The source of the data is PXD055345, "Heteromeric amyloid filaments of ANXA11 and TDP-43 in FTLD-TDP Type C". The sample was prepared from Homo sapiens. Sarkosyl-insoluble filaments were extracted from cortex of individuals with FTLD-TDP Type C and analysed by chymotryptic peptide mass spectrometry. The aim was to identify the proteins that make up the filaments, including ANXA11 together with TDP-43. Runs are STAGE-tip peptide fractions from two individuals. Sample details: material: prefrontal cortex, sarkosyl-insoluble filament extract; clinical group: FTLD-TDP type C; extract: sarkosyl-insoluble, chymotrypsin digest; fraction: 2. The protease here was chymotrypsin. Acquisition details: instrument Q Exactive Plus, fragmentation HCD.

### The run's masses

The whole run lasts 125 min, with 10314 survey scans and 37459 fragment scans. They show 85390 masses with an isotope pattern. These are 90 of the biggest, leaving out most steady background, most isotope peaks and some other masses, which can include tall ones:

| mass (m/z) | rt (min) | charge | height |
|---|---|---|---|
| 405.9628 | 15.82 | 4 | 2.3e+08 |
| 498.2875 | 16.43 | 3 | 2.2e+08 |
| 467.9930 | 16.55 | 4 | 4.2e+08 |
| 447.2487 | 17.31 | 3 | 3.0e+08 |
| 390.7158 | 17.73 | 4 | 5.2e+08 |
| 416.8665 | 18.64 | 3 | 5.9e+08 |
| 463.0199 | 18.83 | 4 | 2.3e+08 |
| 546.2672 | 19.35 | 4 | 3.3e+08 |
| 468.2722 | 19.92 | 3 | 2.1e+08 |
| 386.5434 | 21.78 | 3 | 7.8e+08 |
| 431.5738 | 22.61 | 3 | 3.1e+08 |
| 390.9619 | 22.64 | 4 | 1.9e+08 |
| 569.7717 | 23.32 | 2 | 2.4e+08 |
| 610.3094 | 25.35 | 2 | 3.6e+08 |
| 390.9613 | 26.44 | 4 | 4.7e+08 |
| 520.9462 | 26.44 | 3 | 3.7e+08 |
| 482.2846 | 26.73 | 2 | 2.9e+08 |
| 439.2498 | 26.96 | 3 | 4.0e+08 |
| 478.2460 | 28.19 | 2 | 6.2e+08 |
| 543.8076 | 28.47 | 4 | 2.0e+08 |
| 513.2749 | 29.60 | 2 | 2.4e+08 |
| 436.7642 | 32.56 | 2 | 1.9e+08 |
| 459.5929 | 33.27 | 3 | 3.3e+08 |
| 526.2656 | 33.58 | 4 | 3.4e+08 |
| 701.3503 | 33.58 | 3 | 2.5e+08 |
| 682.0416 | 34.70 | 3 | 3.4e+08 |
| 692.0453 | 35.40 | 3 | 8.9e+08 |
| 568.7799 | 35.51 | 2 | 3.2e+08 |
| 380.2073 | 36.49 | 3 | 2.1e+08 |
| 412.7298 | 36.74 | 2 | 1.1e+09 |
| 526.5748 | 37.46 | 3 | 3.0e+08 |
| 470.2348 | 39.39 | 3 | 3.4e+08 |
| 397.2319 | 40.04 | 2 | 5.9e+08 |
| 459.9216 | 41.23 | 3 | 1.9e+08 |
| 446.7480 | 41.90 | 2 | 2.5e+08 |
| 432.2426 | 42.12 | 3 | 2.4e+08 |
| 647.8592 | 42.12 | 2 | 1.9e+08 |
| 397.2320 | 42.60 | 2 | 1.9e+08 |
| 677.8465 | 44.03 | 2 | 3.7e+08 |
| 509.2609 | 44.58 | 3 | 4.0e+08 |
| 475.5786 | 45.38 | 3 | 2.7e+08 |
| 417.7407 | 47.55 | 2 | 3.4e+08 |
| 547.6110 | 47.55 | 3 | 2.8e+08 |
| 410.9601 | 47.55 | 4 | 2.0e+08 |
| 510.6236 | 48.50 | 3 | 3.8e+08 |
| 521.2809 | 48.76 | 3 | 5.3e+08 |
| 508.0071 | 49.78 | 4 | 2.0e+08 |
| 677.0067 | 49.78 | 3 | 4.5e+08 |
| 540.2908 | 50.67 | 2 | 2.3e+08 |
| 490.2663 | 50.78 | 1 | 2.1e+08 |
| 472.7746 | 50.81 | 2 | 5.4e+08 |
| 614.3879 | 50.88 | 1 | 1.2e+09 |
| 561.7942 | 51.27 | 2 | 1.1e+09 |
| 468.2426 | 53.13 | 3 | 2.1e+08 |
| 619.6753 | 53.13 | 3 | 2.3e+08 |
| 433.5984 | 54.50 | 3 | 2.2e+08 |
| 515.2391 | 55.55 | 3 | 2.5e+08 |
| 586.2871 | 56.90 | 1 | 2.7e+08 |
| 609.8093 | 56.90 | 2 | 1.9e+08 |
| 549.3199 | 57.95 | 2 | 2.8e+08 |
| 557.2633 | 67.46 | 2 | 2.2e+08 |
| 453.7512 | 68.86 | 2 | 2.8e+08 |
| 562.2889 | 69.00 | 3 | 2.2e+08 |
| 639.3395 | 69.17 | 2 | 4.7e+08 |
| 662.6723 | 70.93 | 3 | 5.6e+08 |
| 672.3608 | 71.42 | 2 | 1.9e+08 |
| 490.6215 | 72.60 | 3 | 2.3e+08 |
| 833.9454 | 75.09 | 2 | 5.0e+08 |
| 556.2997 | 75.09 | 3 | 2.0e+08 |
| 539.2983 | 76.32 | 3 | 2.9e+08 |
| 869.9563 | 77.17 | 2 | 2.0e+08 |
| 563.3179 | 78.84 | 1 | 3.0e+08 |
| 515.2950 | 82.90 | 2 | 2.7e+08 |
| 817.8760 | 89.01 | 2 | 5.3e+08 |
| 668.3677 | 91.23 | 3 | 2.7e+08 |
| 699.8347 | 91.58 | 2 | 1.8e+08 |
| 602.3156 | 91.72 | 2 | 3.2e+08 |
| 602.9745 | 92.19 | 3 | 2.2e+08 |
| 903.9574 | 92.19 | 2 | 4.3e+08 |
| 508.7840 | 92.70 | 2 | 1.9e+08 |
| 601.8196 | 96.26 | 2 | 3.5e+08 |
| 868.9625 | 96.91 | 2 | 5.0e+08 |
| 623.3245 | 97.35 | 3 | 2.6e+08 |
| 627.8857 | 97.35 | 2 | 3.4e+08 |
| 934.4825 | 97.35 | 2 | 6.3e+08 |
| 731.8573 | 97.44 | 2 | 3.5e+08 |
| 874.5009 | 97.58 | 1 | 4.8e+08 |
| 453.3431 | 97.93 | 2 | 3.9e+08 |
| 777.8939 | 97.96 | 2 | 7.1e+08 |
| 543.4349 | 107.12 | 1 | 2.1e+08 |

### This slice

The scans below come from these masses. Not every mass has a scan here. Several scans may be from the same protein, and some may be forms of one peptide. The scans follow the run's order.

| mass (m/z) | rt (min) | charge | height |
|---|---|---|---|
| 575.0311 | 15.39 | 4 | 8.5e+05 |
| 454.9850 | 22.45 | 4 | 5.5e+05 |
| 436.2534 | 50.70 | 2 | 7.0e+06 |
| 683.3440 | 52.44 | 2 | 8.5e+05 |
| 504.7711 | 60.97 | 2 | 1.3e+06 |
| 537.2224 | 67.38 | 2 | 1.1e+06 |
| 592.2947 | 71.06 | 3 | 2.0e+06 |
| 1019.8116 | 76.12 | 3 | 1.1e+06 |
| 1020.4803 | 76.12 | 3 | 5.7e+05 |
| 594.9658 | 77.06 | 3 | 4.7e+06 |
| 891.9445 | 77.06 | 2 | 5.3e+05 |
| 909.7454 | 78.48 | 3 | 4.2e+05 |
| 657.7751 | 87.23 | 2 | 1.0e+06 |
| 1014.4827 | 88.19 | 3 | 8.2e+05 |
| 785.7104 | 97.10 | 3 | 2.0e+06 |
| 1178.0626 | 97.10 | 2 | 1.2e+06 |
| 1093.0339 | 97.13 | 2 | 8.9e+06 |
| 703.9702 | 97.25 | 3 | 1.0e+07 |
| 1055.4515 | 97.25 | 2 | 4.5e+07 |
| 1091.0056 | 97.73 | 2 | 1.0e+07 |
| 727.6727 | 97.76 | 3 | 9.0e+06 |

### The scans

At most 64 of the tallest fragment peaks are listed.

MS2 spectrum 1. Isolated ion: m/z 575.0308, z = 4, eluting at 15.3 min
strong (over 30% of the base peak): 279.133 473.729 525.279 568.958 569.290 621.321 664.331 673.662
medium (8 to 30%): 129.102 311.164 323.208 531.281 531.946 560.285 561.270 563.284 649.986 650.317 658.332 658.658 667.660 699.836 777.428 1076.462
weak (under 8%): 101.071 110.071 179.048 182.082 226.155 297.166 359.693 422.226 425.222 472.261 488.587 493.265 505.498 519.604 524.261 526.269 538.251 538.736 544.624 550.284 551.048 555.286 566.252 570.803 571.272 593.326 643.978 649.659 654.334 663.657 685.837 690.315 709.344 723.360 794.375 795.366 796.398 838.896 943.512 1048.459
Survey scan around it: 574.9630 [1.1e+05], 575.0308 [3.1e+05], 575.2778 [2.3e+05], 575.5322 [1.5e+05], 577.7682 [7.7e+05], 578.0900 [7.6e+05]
Fragment matches: 673.662 b20 3+ | 279.133 y2 | 621.321 b5 | 650.317 b19 3+ isotope | 323.208 internal PPK | 649.986 b19 3+ | 311.164 b5 2+ | 699.836 b13-H2O 2+ | 943.512 b8 | 794.375 y8 | 838.896 y17 2+ | 472.261 b8 2+ | 593.326 a5 | 493.265 b4 | 422.226 b3 | 110.071 immonium H | 359.693 b6 2+ | 182.082 y1 | 101.071 immonium Q
What it could be: {"RQHAQPPKPSSDSSGGRSSAPY": "90%"}
Source protein: TBC domain-containing protein kinase-like protein (TBCK, Q8TEA7)

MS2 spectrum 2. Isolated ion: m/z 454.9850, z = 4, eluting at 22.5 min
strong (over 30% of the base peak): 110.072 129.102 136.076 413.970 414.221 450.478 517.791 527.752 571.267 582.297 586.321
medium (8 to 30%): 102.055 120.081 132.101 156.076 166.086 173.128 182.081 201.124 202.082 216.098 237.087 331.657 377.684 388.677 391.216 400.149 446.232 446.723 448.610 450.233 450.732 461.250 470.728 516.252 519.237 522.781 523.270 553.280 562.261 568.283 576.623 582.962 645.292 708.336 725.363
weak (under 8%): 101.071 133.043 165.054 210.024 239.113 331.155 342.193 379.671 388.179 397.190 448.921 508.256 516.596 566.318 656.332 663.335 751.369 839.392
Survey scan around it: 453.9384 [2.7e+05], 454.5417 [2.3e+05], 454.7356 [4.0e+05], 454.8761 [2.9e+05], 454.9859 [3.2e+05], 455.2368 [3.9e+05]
Fragment matches: 110.072 immonium H | 517.791 y8 2+ | 136.076 immonium Y | 582.297 y14 3+ | 586.321 y9 2+ | 450.478 precursor-NH3 4+ | 516.252 b5 | 450.732 precursor-NH3 4+ isotope | 645.292 b6 | 182.081 y1 | 102.055 immonium E | 461.250 y7 2+ | 450.233 precursor-H2O 4+ | 391.216 y9 3+ | 523.270 y4 | 553.280 y13 3+ | 751.369 y12 2+
What it could be: {"ASRSNEHIRELNRAY via the M+1 peak": "99%"}
Source protein: Annexin A11 (ANXA11, P50995)

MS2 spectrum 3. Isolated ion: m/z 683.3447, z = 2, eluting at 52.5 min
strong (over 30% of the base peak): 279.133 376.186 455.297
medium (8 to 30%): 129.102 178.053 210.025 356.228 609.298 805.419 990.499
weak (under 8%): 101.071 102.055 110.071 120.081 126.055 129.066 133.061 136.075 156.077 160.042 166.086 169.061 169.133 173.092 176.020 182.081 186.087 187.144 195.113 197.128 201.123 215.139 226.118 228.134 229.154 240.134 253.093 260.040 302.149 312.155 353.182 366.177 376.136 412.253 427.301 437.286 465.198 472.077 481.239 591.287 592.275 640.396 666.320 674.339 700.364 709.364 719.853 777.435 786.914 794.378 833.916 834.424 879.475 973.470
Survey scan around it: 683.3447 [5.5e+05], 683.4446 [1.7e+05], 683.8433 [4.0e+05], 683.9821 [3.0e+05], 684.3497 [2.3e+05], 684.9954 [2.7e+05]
Fragment matches: 376.186 y3 | 279.133 y2 | 990.499 b10 | 609.298 internal PPSAQQ | 794.378 b8 | 481.239 internal PPSAQ | 182.081 y1 | 136.075 immonium Y | 101.071 immonium Q | 186.087 b2 | 169.133 internal PV-CO | 973.470 b10-NH3 | 195.113 internal PP | 666.320 b7 | 674.339 precursor-H2O 2+ | 169.061 b2-NH3 | 226.118 internal QP | 353.182 internal PPSA | 197.128 internal PV | 700.364 y6
What it could be: {"GQPPSAQQPVPPY": "95%"}
Source protein: Annexin A11 (ANXA11, P50995)

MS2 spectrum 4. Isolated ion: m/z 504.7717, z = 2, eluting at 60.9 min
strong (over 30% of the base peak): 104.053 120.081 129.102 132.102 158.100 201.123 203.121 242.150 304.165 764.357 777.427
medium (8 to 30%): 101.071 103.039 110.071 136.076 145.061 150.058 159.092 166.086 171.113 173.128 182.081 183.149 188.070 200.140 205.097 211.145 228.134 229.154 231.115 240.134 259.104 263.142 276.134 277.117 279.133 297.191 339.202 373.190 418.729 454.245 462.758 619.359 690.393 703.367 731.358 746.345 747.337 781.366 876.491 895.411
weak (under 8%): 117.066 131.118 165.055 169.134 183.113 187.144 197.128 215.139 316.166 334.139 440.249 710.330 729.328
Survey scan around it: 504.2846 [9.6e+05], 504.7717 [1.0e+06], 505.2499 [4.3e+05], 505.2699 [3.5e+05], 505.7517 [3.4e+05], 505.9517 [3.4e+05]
Fragment matches: 132.102 y1 | 120.081 immonium F | 764.357 b7 | 145.061 b2 | 746.345 b7-H2O | 259.104 b3 | 229.154 y4-NH3 2+ | 747.337 b7-NH3 | 117.066 a2
What it could be: {"SGNFEKTIL": "98%"}
Source protein: Annexin A11 (ANXA11, P50995)

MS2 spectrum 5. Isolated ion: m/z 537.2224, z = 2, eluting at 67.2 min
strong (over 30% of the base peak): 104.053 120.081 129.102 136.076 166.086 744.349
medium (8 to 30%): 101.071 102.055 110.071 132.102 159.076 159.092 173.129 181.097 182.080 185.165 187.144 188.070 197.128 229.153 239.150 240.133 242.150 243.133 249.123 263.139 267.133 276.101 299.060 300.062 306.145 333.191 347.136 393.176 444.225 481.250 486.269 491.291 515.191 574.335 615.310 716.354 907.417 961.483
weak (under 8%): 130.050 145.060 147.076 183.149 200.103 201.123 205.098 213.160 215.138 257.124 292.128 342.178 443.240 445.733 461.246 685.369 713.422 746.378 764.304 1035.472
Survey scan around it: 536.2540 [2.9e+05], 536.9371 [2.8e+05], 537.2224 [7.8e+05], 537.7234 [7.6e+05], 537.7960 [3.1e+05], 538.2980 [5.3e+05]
Fragment matches: 120.081 immonium F | 166.086 y1 | 104.053 immonium M | 276.101 b3 | 267.133 y2 | 393.176 y4-H2O | 249.123 y2-H2O | 515.191 b6-NH3 | 306.145 y3-H2O | 347.136 b4 | 145.060 b2 | 257.124 internal AAN
What it could be: {"SGMAANMSGTF": "90%"}
Source protein: Annexin A11 (ANXA11, P50995)

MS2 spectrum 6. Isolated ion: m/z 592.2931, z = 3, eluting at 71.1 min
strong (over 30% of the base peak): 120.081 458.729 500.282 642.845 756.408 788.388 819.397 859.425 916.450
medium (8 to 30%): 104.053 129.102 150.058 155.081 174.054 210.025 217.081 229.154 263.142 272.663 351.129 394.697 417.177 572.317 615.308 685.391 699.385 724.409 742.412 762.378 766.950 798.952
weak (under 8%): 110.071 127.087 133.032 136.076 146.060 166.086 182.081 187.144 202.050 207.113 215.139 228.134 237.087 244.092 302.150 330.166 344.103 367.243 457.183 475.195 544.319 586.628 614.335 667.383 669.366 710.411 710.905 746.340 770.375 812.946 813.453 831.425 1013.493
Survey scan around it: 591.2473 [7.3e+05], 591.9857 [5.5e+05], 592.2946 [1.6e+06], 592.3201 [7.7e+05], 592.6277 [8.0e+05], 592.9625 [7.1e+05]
Fragment matches: 500.282 y4 | 788.388 b8 | 458.729 y8 2+ | 916.450 y8 | 859.425 b9 | 819.397 y7 | 120.081 immonium F | 417.177 internal PGFD | 155.081 internal PG | 615.308 y5 | 762.378 y6 | 394.697 b8 2+ | 572.317 b6 | 217.081 internal TD | 831.425 a9 | 302.150 internal PGF | 215.139 internal TI | 1013.493 b11 | 127.087 internal PG-CO | 330.166 internal ITD | 770.375 b8-H2O | 544.319 a6 | 187.144 internal TI-CO | 367.243 internal PLR
What it could be: {"GSRGTITDAPGFDPLRD": "90%"}
Source protein: Annexin A11 (ANXA11, P50995)

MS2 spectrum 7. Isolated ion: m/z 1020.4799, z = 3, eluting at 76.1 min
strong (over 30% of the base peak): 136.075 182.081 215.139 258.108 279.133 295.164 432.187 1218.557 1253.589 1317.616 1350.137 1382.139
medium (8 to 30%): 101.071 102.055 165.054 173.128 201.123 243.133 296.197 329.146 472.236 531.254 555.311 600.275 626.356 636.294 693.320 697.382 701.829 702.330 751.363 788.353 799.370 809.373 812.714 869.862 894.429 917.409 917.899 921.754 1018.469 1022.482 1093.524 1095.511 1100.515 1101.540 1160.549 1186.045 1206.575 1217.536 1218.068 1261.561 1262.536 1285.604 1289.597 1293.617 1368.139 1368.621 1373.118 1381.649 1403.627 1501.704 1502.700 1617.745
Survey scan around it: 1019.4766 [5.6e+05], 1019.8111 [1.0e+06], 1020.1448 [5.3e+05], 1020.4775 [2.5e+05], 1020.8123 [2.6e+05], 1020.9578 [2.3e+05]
Fragment matches: 1382.139 b25 2+ | 182.081 y1 | 295.164 y2 | 1253.589 b23 2+ | 1317.616 b24 2+ | 258.108 internal QE | 136.075 immonium Y | 215.139 internal EL-CO | 1093.524 y9 | 201.123 b2 | 1218.068 b22 2+ | 894.429 y7 | 101.071 immonium Q | 296.197 b3-H2O | 173.128 a2 | 1022.482 y8 | 917.409 b17-H2O 2+ | 702.330 b13 2+ | 243.133 internal EL | 809.373 b15 2+ | 1617.745 b15 | 1373.118 b25-H2O 2+ | 1160.549 b21 2+ | 1100.515 b10 | 329.146 internal AQE | 1403.627 b13 | 1018.469 b19 2+ | 693.320 b13-H2O 2+ | 917.899 b17-NH3 2+ | 102.055 immonium E | 1502.700 b14 | 636.294 b12-NH3 2+
What it could be: {"ISLSQGNRDESTN[Deamidated]VDM[Oxidation]SLAQRDAQELY via the M+2 peak": "50%", "ISLSQGN[Deamidated]RDESTNVDM[Oxidation]SLAQRDAQELY via the M+2 peak": "30%", "ISLSQ[Deamidated]GNRDESTNVDM[Oxidation]SLAQRDAQELY via the M+2 peak": "5%"}
Source protein: Annexin A11 (ANXA11, P50995)

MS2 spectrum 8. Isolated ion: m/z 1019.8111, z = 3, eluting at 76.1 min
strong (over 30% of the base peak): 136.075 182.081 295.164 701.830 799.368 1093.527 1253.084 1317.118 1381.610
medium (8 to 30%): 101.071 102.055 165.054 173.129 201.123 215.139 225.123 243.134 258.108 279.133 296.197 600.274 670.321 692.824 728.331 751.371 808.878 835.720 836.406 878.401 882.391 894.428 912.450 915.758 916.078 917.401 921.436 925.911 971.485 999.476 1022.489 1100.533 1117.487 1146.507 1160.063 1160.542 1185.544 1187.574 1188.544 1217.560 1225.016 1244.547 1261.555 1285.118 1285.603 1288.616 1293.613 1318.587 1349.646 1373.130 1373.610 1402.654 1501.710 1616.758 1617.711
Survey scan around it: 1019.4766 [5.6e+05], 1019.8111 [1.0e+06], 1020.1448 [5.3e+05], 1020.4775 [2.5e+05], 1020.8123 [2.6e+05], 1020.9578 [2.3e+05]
Fragment matches: 1381.610 b25 2+ | 182.081 y1 | 295.164 y2 | 1317.118 b24 2+ | 1253.084 b23 2+ | 1093.527 y9 | 701.830 b13 2+ | 136.075 immonium Y | 1217.560 b22 2+ | 201.123 b2 | 1022.489 y8 | 894.428 y7 | 808.878 b15 2+ | 258.108 internal QE | 296.197 b3-H2O | 751.371 b14 2+ | 1100.533 b10 | 1373.130 b25-NH3 2+ | 215.139 internal EL-CO | 1501.710 b14 | 1616.758 b15 | 917.401 b17-NH3 2+ | 173.129 a2 | 1402.654 b13 | 1288.616 b12 | 971.485 b9 | 102.055 immonium E | 101.071 immonium Q | 1160.063 b21 2+ | 1187.574 b11 | 692.824 b13-H2O 2+ | 243.134 internal EL | 882.391 b16 2+ | 225.123 internal EL-H2O | 925.911 b17 2+
What it could be: {"ISLSQGNRDESTNVDM[Oxidation]SLAQRDAQELY via the M+1 peak": "99%"}
Source protein: Annexin A11 (ANXA11, P50995)

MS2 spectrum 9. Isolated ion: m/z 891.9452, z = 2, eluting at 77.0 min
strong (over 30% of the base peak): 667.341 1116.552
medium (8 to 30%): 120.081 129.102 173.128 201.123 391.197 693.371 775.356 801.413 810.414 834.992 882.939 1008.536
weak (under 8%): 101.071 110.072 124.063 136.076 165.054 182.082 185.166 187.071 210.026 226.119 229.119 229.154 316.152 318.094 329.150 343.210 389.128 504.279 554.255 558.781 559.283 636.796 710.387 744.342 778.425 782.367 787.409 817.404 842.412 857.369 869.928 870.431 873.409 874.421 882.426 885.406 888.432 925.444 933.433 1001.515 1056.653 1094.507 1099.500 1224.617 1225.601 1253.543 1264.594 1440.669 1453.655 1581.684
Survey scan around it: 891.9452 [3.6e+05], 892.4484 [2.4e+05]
Fragment matches: 667.341 y5 | 1116.552 b10 | 775.356 b7 | 1008.536 y8 | 882.939 precursor-H2O 2+ | 201.123 internal DL-CO | 801.413 b14 2+ | 693.371 b12 2+ | 136.076 immonium Y | 182.082 y1 | 559.283 b5 | 1224.617 y10 | 554.255 y4 | 1440.669 y12 | 343.210 b3 | 1001.515 b9 | 870.431 b8-H2O | 558.781 b10 2+ | 888.432 b8 | 842.412 y14 2+ | 782.367 y6 | 229.119 internal DL
What it could be: {"VSRSETDLLDIRSEY": "99%"}
Source protein: Annexin A11 (ANXA11, P50995)

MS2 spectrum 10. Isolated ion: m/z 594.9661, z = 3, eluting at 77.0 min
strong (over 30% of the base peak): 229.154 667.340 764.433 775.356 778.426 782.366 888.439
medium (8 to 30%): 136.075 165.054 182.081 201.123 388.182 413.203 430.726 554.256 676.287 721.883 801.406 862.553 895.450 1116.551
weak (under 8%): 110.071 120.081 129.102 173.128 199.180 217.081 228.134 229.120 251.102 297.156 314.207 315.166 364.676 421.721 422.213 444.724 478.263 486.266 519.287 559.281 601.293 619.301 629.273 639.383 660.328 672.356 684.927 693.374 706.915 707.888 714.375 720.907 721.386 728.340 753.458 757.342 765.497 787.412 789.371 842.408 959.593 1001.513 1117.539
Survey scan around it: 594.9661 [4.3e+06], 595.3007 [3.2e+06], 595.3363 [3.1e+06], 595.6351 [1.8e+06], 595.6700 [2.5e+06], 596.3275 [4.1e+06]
Same neutral mass as scan 9, in a different charge state and at about the same time. Shared peaks include that scan's b10, b12 2+, b14 2+, y1, y4, y5, y6 and y14 2+.
Fragment matches: 782.366 y6 | 775.356 b7 | 888.439 b8 | 667.340 y5 | 895.450 y7 | 182.081 y1 | 201.123 internal DL-CO | 801.406 b14 2+ | 554.256 y4 | 136.075 immonium Y | 388.182 b7 2+ | 1116.551 b10 | 486.266 internal IRSE | 229.120 internal DL | 559.281 b5 | 217.081 internal SE | 693.374 b12 2+ | 444.724 b8 2+ | 757.342 b7-H2O | 660.328 b6 | 842.408 y14 2+
What it could be: {"VSRSETDLLDIRSEY": "99%"}
Source protein: Annexin A11 (ANXA11, P50995)

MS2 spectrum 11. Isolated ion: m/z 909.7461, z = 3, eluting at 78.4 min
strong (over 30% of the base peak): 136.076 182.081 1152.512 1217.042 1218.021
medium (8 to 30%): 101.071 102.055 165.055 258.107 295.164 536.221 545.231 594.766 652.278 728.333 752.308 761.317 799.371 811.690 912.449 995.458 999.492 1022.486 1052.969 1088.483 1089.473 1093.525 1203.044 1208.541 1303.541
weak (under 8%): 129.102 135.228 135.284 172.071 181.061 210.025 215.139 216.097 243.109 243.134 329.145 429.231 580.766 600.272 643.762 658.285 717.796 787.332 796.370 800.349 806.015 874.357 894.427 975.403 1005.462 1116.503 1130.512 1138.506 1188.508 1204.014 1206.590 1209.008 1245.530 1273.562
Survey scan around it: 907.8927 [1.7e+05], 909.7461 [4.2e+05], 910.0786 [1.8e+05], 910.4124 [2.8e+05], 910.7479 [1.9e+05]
Fragment matches: 1217.042 b22 2+ | 1152.512 b21 2+ | 136.076 immonium Y | 182.081 y1 | 1088.483 b20 2+ | 652.278 b12 2+ | 1052.969 b19 2+ | 295.164 y2 | 1093.525 y9 | 752.308 b14-H2O 2+ | 594.766 b11 2+ | 1303.541 b12 | 545.231 b10 2+ | 1208.541 b22-NH3 2+ | 258.107 internal QE | 102.055 immonium E | 995.458 b18 2+ | 1022.486 y8 | 101.071 immonium Q | 536.221 b10-H2O 2+ | 761.317 b14 2+ | 243.134 internal EL | 216.097 b2 | 1273.562 b23 2+ | 787.332 b7 | 717.796 b13 2+ | 894.427 y7 | 975.403 b9 | 643.762 b12-NH3 2+ | 874.357 b8 | 215.139 internal EL-CO | 1206.590 y10 | 1005.462 y8-NH3 | 329.145 internal NVD | 1188.508 b11 | 172.071 internal GN | 658.285 b6
What it could be: {"SQGNRDESTNVDMSLAQRDAQELY": "99%"}
Source protein: Annexin A11 (ANXA11, P50995)

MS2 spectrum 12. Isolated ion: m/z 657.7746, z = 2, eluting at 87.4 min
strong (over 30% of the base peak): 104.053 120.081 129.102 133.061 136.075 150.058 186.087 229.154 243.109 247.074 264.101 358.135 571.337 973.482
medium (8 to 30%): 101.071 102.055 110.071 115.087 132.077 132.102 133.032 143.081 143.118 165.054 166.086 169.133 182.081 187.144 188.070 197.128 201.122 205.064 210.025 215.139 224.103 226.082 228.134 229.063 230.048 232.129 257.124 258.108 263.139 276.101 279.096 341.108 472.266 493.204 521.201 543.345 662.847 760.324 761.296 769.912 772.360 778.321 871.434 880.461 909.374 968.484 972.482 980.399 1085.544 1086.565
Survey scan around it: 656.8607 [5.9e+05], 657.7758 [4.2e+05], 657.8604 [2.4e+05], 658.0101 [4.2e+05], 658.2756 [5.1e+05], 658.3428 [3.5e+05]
Fragment matches: 104.053 immonium M | 264.101 y2 | 247.074 y2-NH3 | 243.109 b2 | 150.058 y1 | 358.135 b3 | 136.075 immonium Y | 521.201 b4 | 909.374 b8 | 226.082 b2-NH3 | 101.071 immonium Q | 760.324 b7-H2O | 341.108 b3-NH3 | 276.101 internal SGM | 493.204 a4 | 257.124 internal AAN
What it could be: {"NQDYLSGMAANM": "99%"}
Source protein: Annexin A11 (ANXA11, P50995)

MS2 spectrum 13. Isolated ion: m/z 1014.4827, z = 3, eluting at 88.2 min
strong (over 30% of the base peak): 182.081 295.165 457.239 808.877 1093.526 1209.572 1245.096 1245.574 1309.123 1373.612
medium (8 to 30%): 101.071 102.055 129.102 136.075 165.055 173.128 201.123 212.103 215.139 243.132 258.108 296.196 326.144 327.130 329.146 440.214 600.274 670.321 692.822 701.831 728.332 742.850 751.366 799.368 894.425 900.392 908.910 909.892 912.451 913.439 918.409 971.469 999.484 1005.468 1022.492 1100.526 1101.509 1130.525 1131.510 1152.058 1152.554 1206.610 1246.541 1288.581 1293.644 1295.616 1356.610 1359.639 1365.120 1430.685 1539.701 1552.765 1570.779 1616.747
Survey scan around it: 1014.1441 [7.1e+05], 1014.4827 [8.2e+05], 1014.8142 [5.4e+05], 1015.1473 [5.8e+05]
Fragment matches: 182.081 y1 | 808.877 b15 2+ | 1309.123 b24 2+ | 295.165 y2 | 1093.526 y9 | 1245.096 b23 2+ | 1209.572 b22 2+ | 751.366 b14 2+ | 136.075 immonium Y | 1022.492 y8 | 201.123 b2 | 1152.554 b21 2+ isotope | 908.910 b17-H2O 2+ | 701.831 b13 2+ | 894.425 y7 | 1365.120 b25-NH3 2+ | 1100.526 b10 | 258.108 internal QE | 1293.644 y11 | 243.132 internal EL | 215.139 internal EL-CO | 1152.058 b21 2+ | 101.071 immonium Q | 1616.747 b15 | 1206.610 y10 | 173.128 a2 | 102.055 immonium E | 692.822 b13-H2O 2+ | 296.196 b3-H2O | 329.146 internal NVD | 1539.701 y13 | 1005.468 y8-NH3 | 742.850 b14-NH3 2+
What it could be: {"ISLSQGNRDESTNVDMSLAQRDAQELY via the M+1 peak": "99%"}
Source protein: Annexin A11 (ANXA11, P50995)

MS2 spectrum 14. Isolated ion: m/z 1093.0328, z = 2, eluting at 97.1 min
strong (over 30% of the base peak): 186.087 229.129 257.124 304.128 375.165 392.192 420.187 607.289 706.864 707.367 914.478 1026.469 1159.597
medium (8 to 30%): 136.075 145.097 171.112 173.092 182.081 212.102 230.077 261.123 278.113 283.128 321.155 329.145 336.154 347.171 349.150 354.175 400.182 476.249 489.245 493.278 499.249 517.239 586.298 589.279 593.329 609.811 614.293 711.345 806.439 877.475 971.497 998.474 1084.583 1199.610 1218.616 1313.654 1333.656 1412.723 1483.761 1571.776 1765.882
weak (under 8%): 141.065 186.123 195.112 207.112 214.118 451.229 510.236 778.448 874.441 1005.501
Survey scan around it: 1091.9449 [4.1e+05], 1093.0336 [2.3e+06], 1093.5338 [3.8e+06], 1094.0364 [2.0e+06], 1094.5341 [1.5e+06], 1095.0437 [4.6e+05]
Fragment matches: 257.124 b4 | 392.192 a5 | 420.187 b5 | 1159.597 y11 | 607.289 internal PPPPSM | 1026.469 b11 | 186.087 b3 | 229.129 a4 | 517.239 b6 | 283.128 y2 | 489.245 a6 | 136.075 immonium Y | 593.329 internal PPIGLD | 182.081 y1 | 336.154 y3-H2O | 1765.882 y17 | 614.293 b7 | 400.182 internal GLDN | 476.249 internal PPPPS | 586.298 a7 | 1571.776 y15 | 329.145 internal DNV | 1333.656 b14 | 711.345 b8 | 998.474 a11 | 510.236 internal PPPSM
What it could be: {"GGAAYPPPPSMPPIGLDNVATY": "90%"}
Source protein: Annexin A11 (ANXA11, P50995)

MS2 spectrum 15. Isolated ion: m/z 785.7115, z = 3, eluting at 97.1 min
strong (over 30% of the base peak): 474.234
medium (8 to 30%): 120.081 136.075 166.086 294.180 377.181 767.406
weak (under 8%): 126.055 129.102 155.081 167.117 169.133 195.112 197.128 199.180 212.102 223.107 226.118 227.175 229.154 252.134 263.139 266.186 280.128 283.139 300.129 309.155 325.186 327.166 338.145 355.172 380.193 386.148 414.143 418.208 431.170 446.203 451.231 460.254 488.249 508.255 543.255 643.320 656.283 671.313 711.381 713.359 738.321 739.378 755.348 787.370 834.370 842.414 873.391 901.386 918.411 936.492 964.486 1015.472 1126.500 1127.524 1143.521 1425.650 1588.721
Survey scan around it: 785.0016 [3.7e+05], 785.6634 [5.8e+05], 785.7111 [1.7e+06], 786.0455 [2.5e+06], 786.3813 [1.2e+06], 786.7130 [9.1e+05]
Fragment matches: 474.234 y5 | 377.181 y4 | 294.180 internal PPV | 767.406 y8 | 136.075 immonium Y | 120.081 immonium F | 166.086 y1 | 155.081 internal PG | 446.203 internal PGAGY | 195.112 internal PP | 226.118 internal PGA | 918.411 b9 | 1143.521 b12 | 212.102 internal PN | 309.155 internal PPGG | 901.386 b9-NH3 | 283.139 internal GAPG | 325.186 internal PNL | 431.170 b5 | 223.107 y2 | 169.133 internal PV-CO | 252.134 internal PPG | 488.249 internal PNLY | 755.348 b8 | 1588.721 b17 | 167.117 internal PP-CO | 414.143 b5-NH3 | 738.321 b8-NH3 | 1126.500 b12-NH3 | 451.231 internal PGAPGA | 280.128 y3 | 543.255 internal PGAGYP | 1425.650 b16 | 380.193 internal PGAPG | 300.129 b4 | 197.128 internal PV | 1015.472 b10
What it could be: {"GGANMPNLYPGAPGAGYPPVPPGGF": "99%"}
Source protein: Annexin A11 (ANXA11, P50995)

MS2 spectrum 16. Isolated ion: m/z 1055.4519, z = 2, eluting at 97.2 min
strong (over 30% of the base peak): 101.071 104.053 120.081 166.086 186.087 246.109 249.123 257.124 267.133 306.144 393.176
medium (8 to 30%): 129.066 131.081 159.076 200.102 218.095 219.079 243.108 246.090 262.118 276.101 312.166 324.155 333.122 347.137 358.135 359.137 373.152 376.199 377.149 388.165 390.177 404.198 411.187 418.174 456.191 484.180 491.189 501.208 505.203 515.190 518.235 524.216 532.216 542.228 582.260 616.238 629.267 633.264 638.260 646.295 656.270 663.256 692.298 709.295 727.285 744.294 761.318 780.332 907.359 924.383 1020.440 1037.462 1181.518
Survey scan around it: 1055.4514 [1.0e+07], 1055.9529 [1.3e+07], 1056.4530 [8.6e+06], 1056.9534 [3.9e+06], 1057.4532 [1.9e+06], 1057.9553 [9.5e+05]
Against scan 5, the neutral mass is about 1036.46 Da heavier. The peaks in common include that scan's y1 and y2. Shifted by that mass: scan 5's b2 to 1181.518 (b11 here).
Fragment matches: 257.124 b3 | 393.176 y4-H2O | 166.086 y1 | 267.133 y2 | 249.123 y2-H2O | 101.071 a2 | 306.144 y3-H2O | 104.053 immonium M | 120.081 immonium F | 246.109 internal SGT | 186.087 internal GQ | 246.090 internal NM | 159.076 internal GT | 629.267 b6-NH3 | 518.235 b5 | 501.208 b5-NH3 | 524.216 y5-H2O | 377.149 internal MSGT | 542.228 y5 | 761.318 b7 | 411.187 y4 | 129.066 b2 | 638.260 y6-H2O | 390.177 internal QFN | 924.383 b8 | 744.294 b7-NH3 | 505.203 internal FNQD | 388.165 internal MAAN | 333.122 internal NMS | 218.095 internal NM-CO | 1037.462 b9 | 358.135 internal NQD | 907.359 b8-NH3 | 1181.518 b11 | 131.081 internal GT-CO | 646.295 b6 | 709.295 y7-H2O | 219.079 internal MS | 243.108 internal NQ | 656.270 y6 | 276.101 internal SGM | 780.332 y8-H2O | 1020.440 b9-NH3 | 324.155 y3 | 347.137 internal SGMA | 262.118 internal FN
What it could be: {"AGQFNQDYLSGMAANMSGTF": "99%"}
Source protein: Annexin A11 (ANXA11, P50995)

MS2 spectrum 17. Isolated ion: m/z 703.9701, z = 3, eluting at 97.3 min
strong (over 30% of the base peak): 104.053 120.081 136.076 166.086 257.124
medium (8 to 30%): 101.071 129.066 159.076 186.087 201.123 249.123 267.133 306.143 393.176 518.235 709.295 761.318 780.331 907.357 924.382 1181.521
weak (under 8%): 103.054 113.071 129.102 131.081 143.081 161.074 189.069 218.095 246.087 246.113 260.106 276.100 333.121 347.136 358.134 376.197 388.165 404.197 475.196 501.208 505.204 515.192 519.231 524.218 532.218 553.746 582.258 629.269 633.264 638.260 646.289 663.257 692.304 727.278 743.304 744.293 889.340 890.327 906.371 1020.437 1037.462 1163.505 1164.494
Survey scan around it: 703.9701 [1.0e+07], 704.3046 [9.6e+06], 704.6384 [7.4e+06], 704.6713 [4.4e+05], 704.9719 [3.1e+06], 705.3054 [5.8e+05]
The same neutral mass as scan 16, in a different charge state and at about the same time. Recurring here: that scan's b5, b6, b7, b8, b9, b11, y1 and y2.
Fragment matches: 120.081 immonium F | 166.086 y1 | 136.076 immonium Y | 104.053 immonium M | 257.124 b3 | 924.382 b8 | 267.133 y2 | 761.318 b7 | 101.071 a2 | 393.176 y4-H2O | 907.357 b8-NH3 | 186.087 internal GQ | 249.123 y2-H2O | 1181.521 b11 | 306.143 y3-H2O | 780.331 y8-H2O | 201.123 internal LS | 518.235 b5 | 159.076 internal GT | 709.295 y7-H2O | 129.066 b2 | 744.293 b7-NH3 | 358.134 internal NQD | 276.100 internal SGM | 629.269 b6-NH3 | 1037.462 b9 | 524.218 y5-H2O | 638.260 y6-H2O | 505.204 internal FNQD | 1164.494 b11-NH3 | 1163.505 b11-H2O | 501.208 b5-NH3 | 906.371 b8-H2O | 1020.437 b9-NH3 | 347.136 internal SGMA | 333.121 internal NMS | 388.165 internal MAAN | 646.289 b6 | 189.069 internal GM | 161.074 internal GM-CO | 131.081 internal GT-CO | 143.081 internal AA | 260.106 internal GMA | 743.304 b7-H2O
What it could be: {"AGQFNQDYLSGMAANMSGTF": "99%"}
Source protein: Annexin A11 (ANXA11, P50995)

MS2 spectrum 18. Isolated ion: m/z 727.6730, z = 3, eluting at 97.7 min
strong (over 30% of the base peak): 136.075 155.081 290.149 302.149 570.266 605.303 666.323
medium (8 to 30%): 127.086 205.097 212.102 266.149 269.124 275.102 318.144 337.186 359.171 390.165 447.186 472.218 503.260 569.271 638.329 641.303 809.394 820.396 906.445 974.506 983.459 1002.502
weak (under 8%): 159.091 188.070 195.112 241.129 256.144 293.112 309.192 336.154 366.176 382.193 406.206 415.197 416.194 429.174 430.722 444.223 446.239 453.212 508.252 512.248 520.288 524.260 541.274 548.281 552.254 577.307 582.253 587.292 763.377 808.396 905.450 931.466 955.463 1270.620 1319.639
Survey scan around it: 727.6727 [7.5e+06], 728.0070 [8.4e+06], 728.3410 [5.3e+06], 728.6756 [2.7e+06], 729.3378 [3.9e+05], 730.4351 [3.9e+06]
Fragment matches: 302.149 y2 | 570.266 y6 | 136.075 immonium Y | 155.081 internal PG | 447.186 b4 | 906.445 y10 | 318.144 internal YPG | 337.186 internal PPAA | 269.124 internal PGGG | 275.102 b2-H2O | 503.260 internal PPPPGG | 359.171 y3 | 641.303 y7 | 569.271 internal PPPGGY | 212.102 internal PGG | 472.218 internal PPGGY | 390.165 b3 | 809.394 y9 | 205.097 y1 | 266.149 internal PPA | 127.086 internal PG-CO | 366.176 internal PGGGP | 293.112 b2 | 415.197 internal PGYP | 446.239 internal PPPPG | 512.248 internal PGYPP | 195.112 internal PP | 429.174 b4-H2O | 416.194 y4 | 406.206 internal PPPGG | 159.091 immonium W
What it could be: {"[Acetyl]-SYPGYPPPPGGYPPAAPGGGPW": "99%"}
Source protein: Annexin A11 (ANXA11, P50995)

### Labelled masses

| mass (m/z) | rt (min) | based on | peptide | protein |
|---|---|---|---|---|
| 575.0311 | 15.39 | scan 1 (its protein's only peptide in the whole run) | RQHAQPPKPSSDSSGGRSSAPY | TBCK (rests on one peptide) |
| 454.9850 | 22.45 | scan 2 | ASRSNEHIRELNRAY via the M+1 peak | ANXA11 |
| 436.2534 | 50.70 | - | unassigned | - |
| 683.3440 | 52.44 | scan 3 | GQPPSAQQPVPPY | ANXA11 |
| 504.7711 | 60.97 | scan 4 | SGNFEKTIL | ANXA11 |
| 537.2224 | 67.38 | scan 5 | SGMAANMSGTF | ANXA11 |
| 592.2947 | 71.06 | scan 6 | GSRGTITDAPGFDPLRD | ANXA11 |
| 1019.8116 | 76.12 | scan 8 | ISLSQGNRDESTNVDM[Oxidation]SLAQRDAQELY via the M+1 peak | ANXA11 |
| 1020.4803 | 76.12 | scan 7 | ISLSQGNRDESTN[Deamidated]VDM[Oxidation]SLAQRDAQELY via the M+2 peak (uncertain) | ANXA11 |
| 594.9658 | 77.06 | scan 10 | VSRSETDLLDIRSEY | ANXA11 |
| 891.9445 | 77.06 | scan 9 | VSRSETDLLDIRSEY | ANXA11 |
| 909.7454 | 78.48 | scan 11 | SQGNRDESTNVDMSLAQRDAQELY | ANXA11 |
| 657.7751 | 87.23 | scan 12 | NQDYLSGMAANM | ANXA11 |
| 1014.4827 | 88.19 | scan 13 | ISLSQGNRDESTNVDMSLAQRDAQELY via the M+1 peak | ANXA11 |
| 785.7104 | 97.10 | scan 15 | GGANMPNLYPGAPGAGYPPVPPGGF | ANXA11 |
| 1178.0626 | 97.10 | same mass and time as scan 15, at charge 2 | GGANMPNLYPGAPGAGYPPVPPGGF | ANXA11 |
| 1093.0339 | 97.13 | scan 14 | GGAAYPPPPSMPPIGLDNVATY | ANXA11 |
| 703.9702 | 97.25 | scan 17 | AGQFNQDYLSGMAANMSGTF | ANXA11 |
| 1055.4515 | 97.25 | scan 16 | AGQFNQDYLSGMAANMSGTF | ANXA11 |
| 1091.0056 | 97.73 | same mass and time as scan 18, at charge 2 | [Acetyl]-SYPGYPPPPGGYPPAAPGGGPW | ANXA11 |
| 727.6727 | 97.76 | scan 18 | [Acetyl]-SYPGYPPPPGGYPPAAPGGGPW | ANXA11 |

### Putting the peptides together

- Scans 2, 3, 4, 5, 6, 7, 8, 9, 10, 11, 12, 13, 14, 15, 16, 17 and 18: 13 peptides of Annexin A11 (ANXA11, P50995). These scans cover residues 2-103, 189-205, 259-267, 300-314, 339-365 and 459-473 of its 505 residues.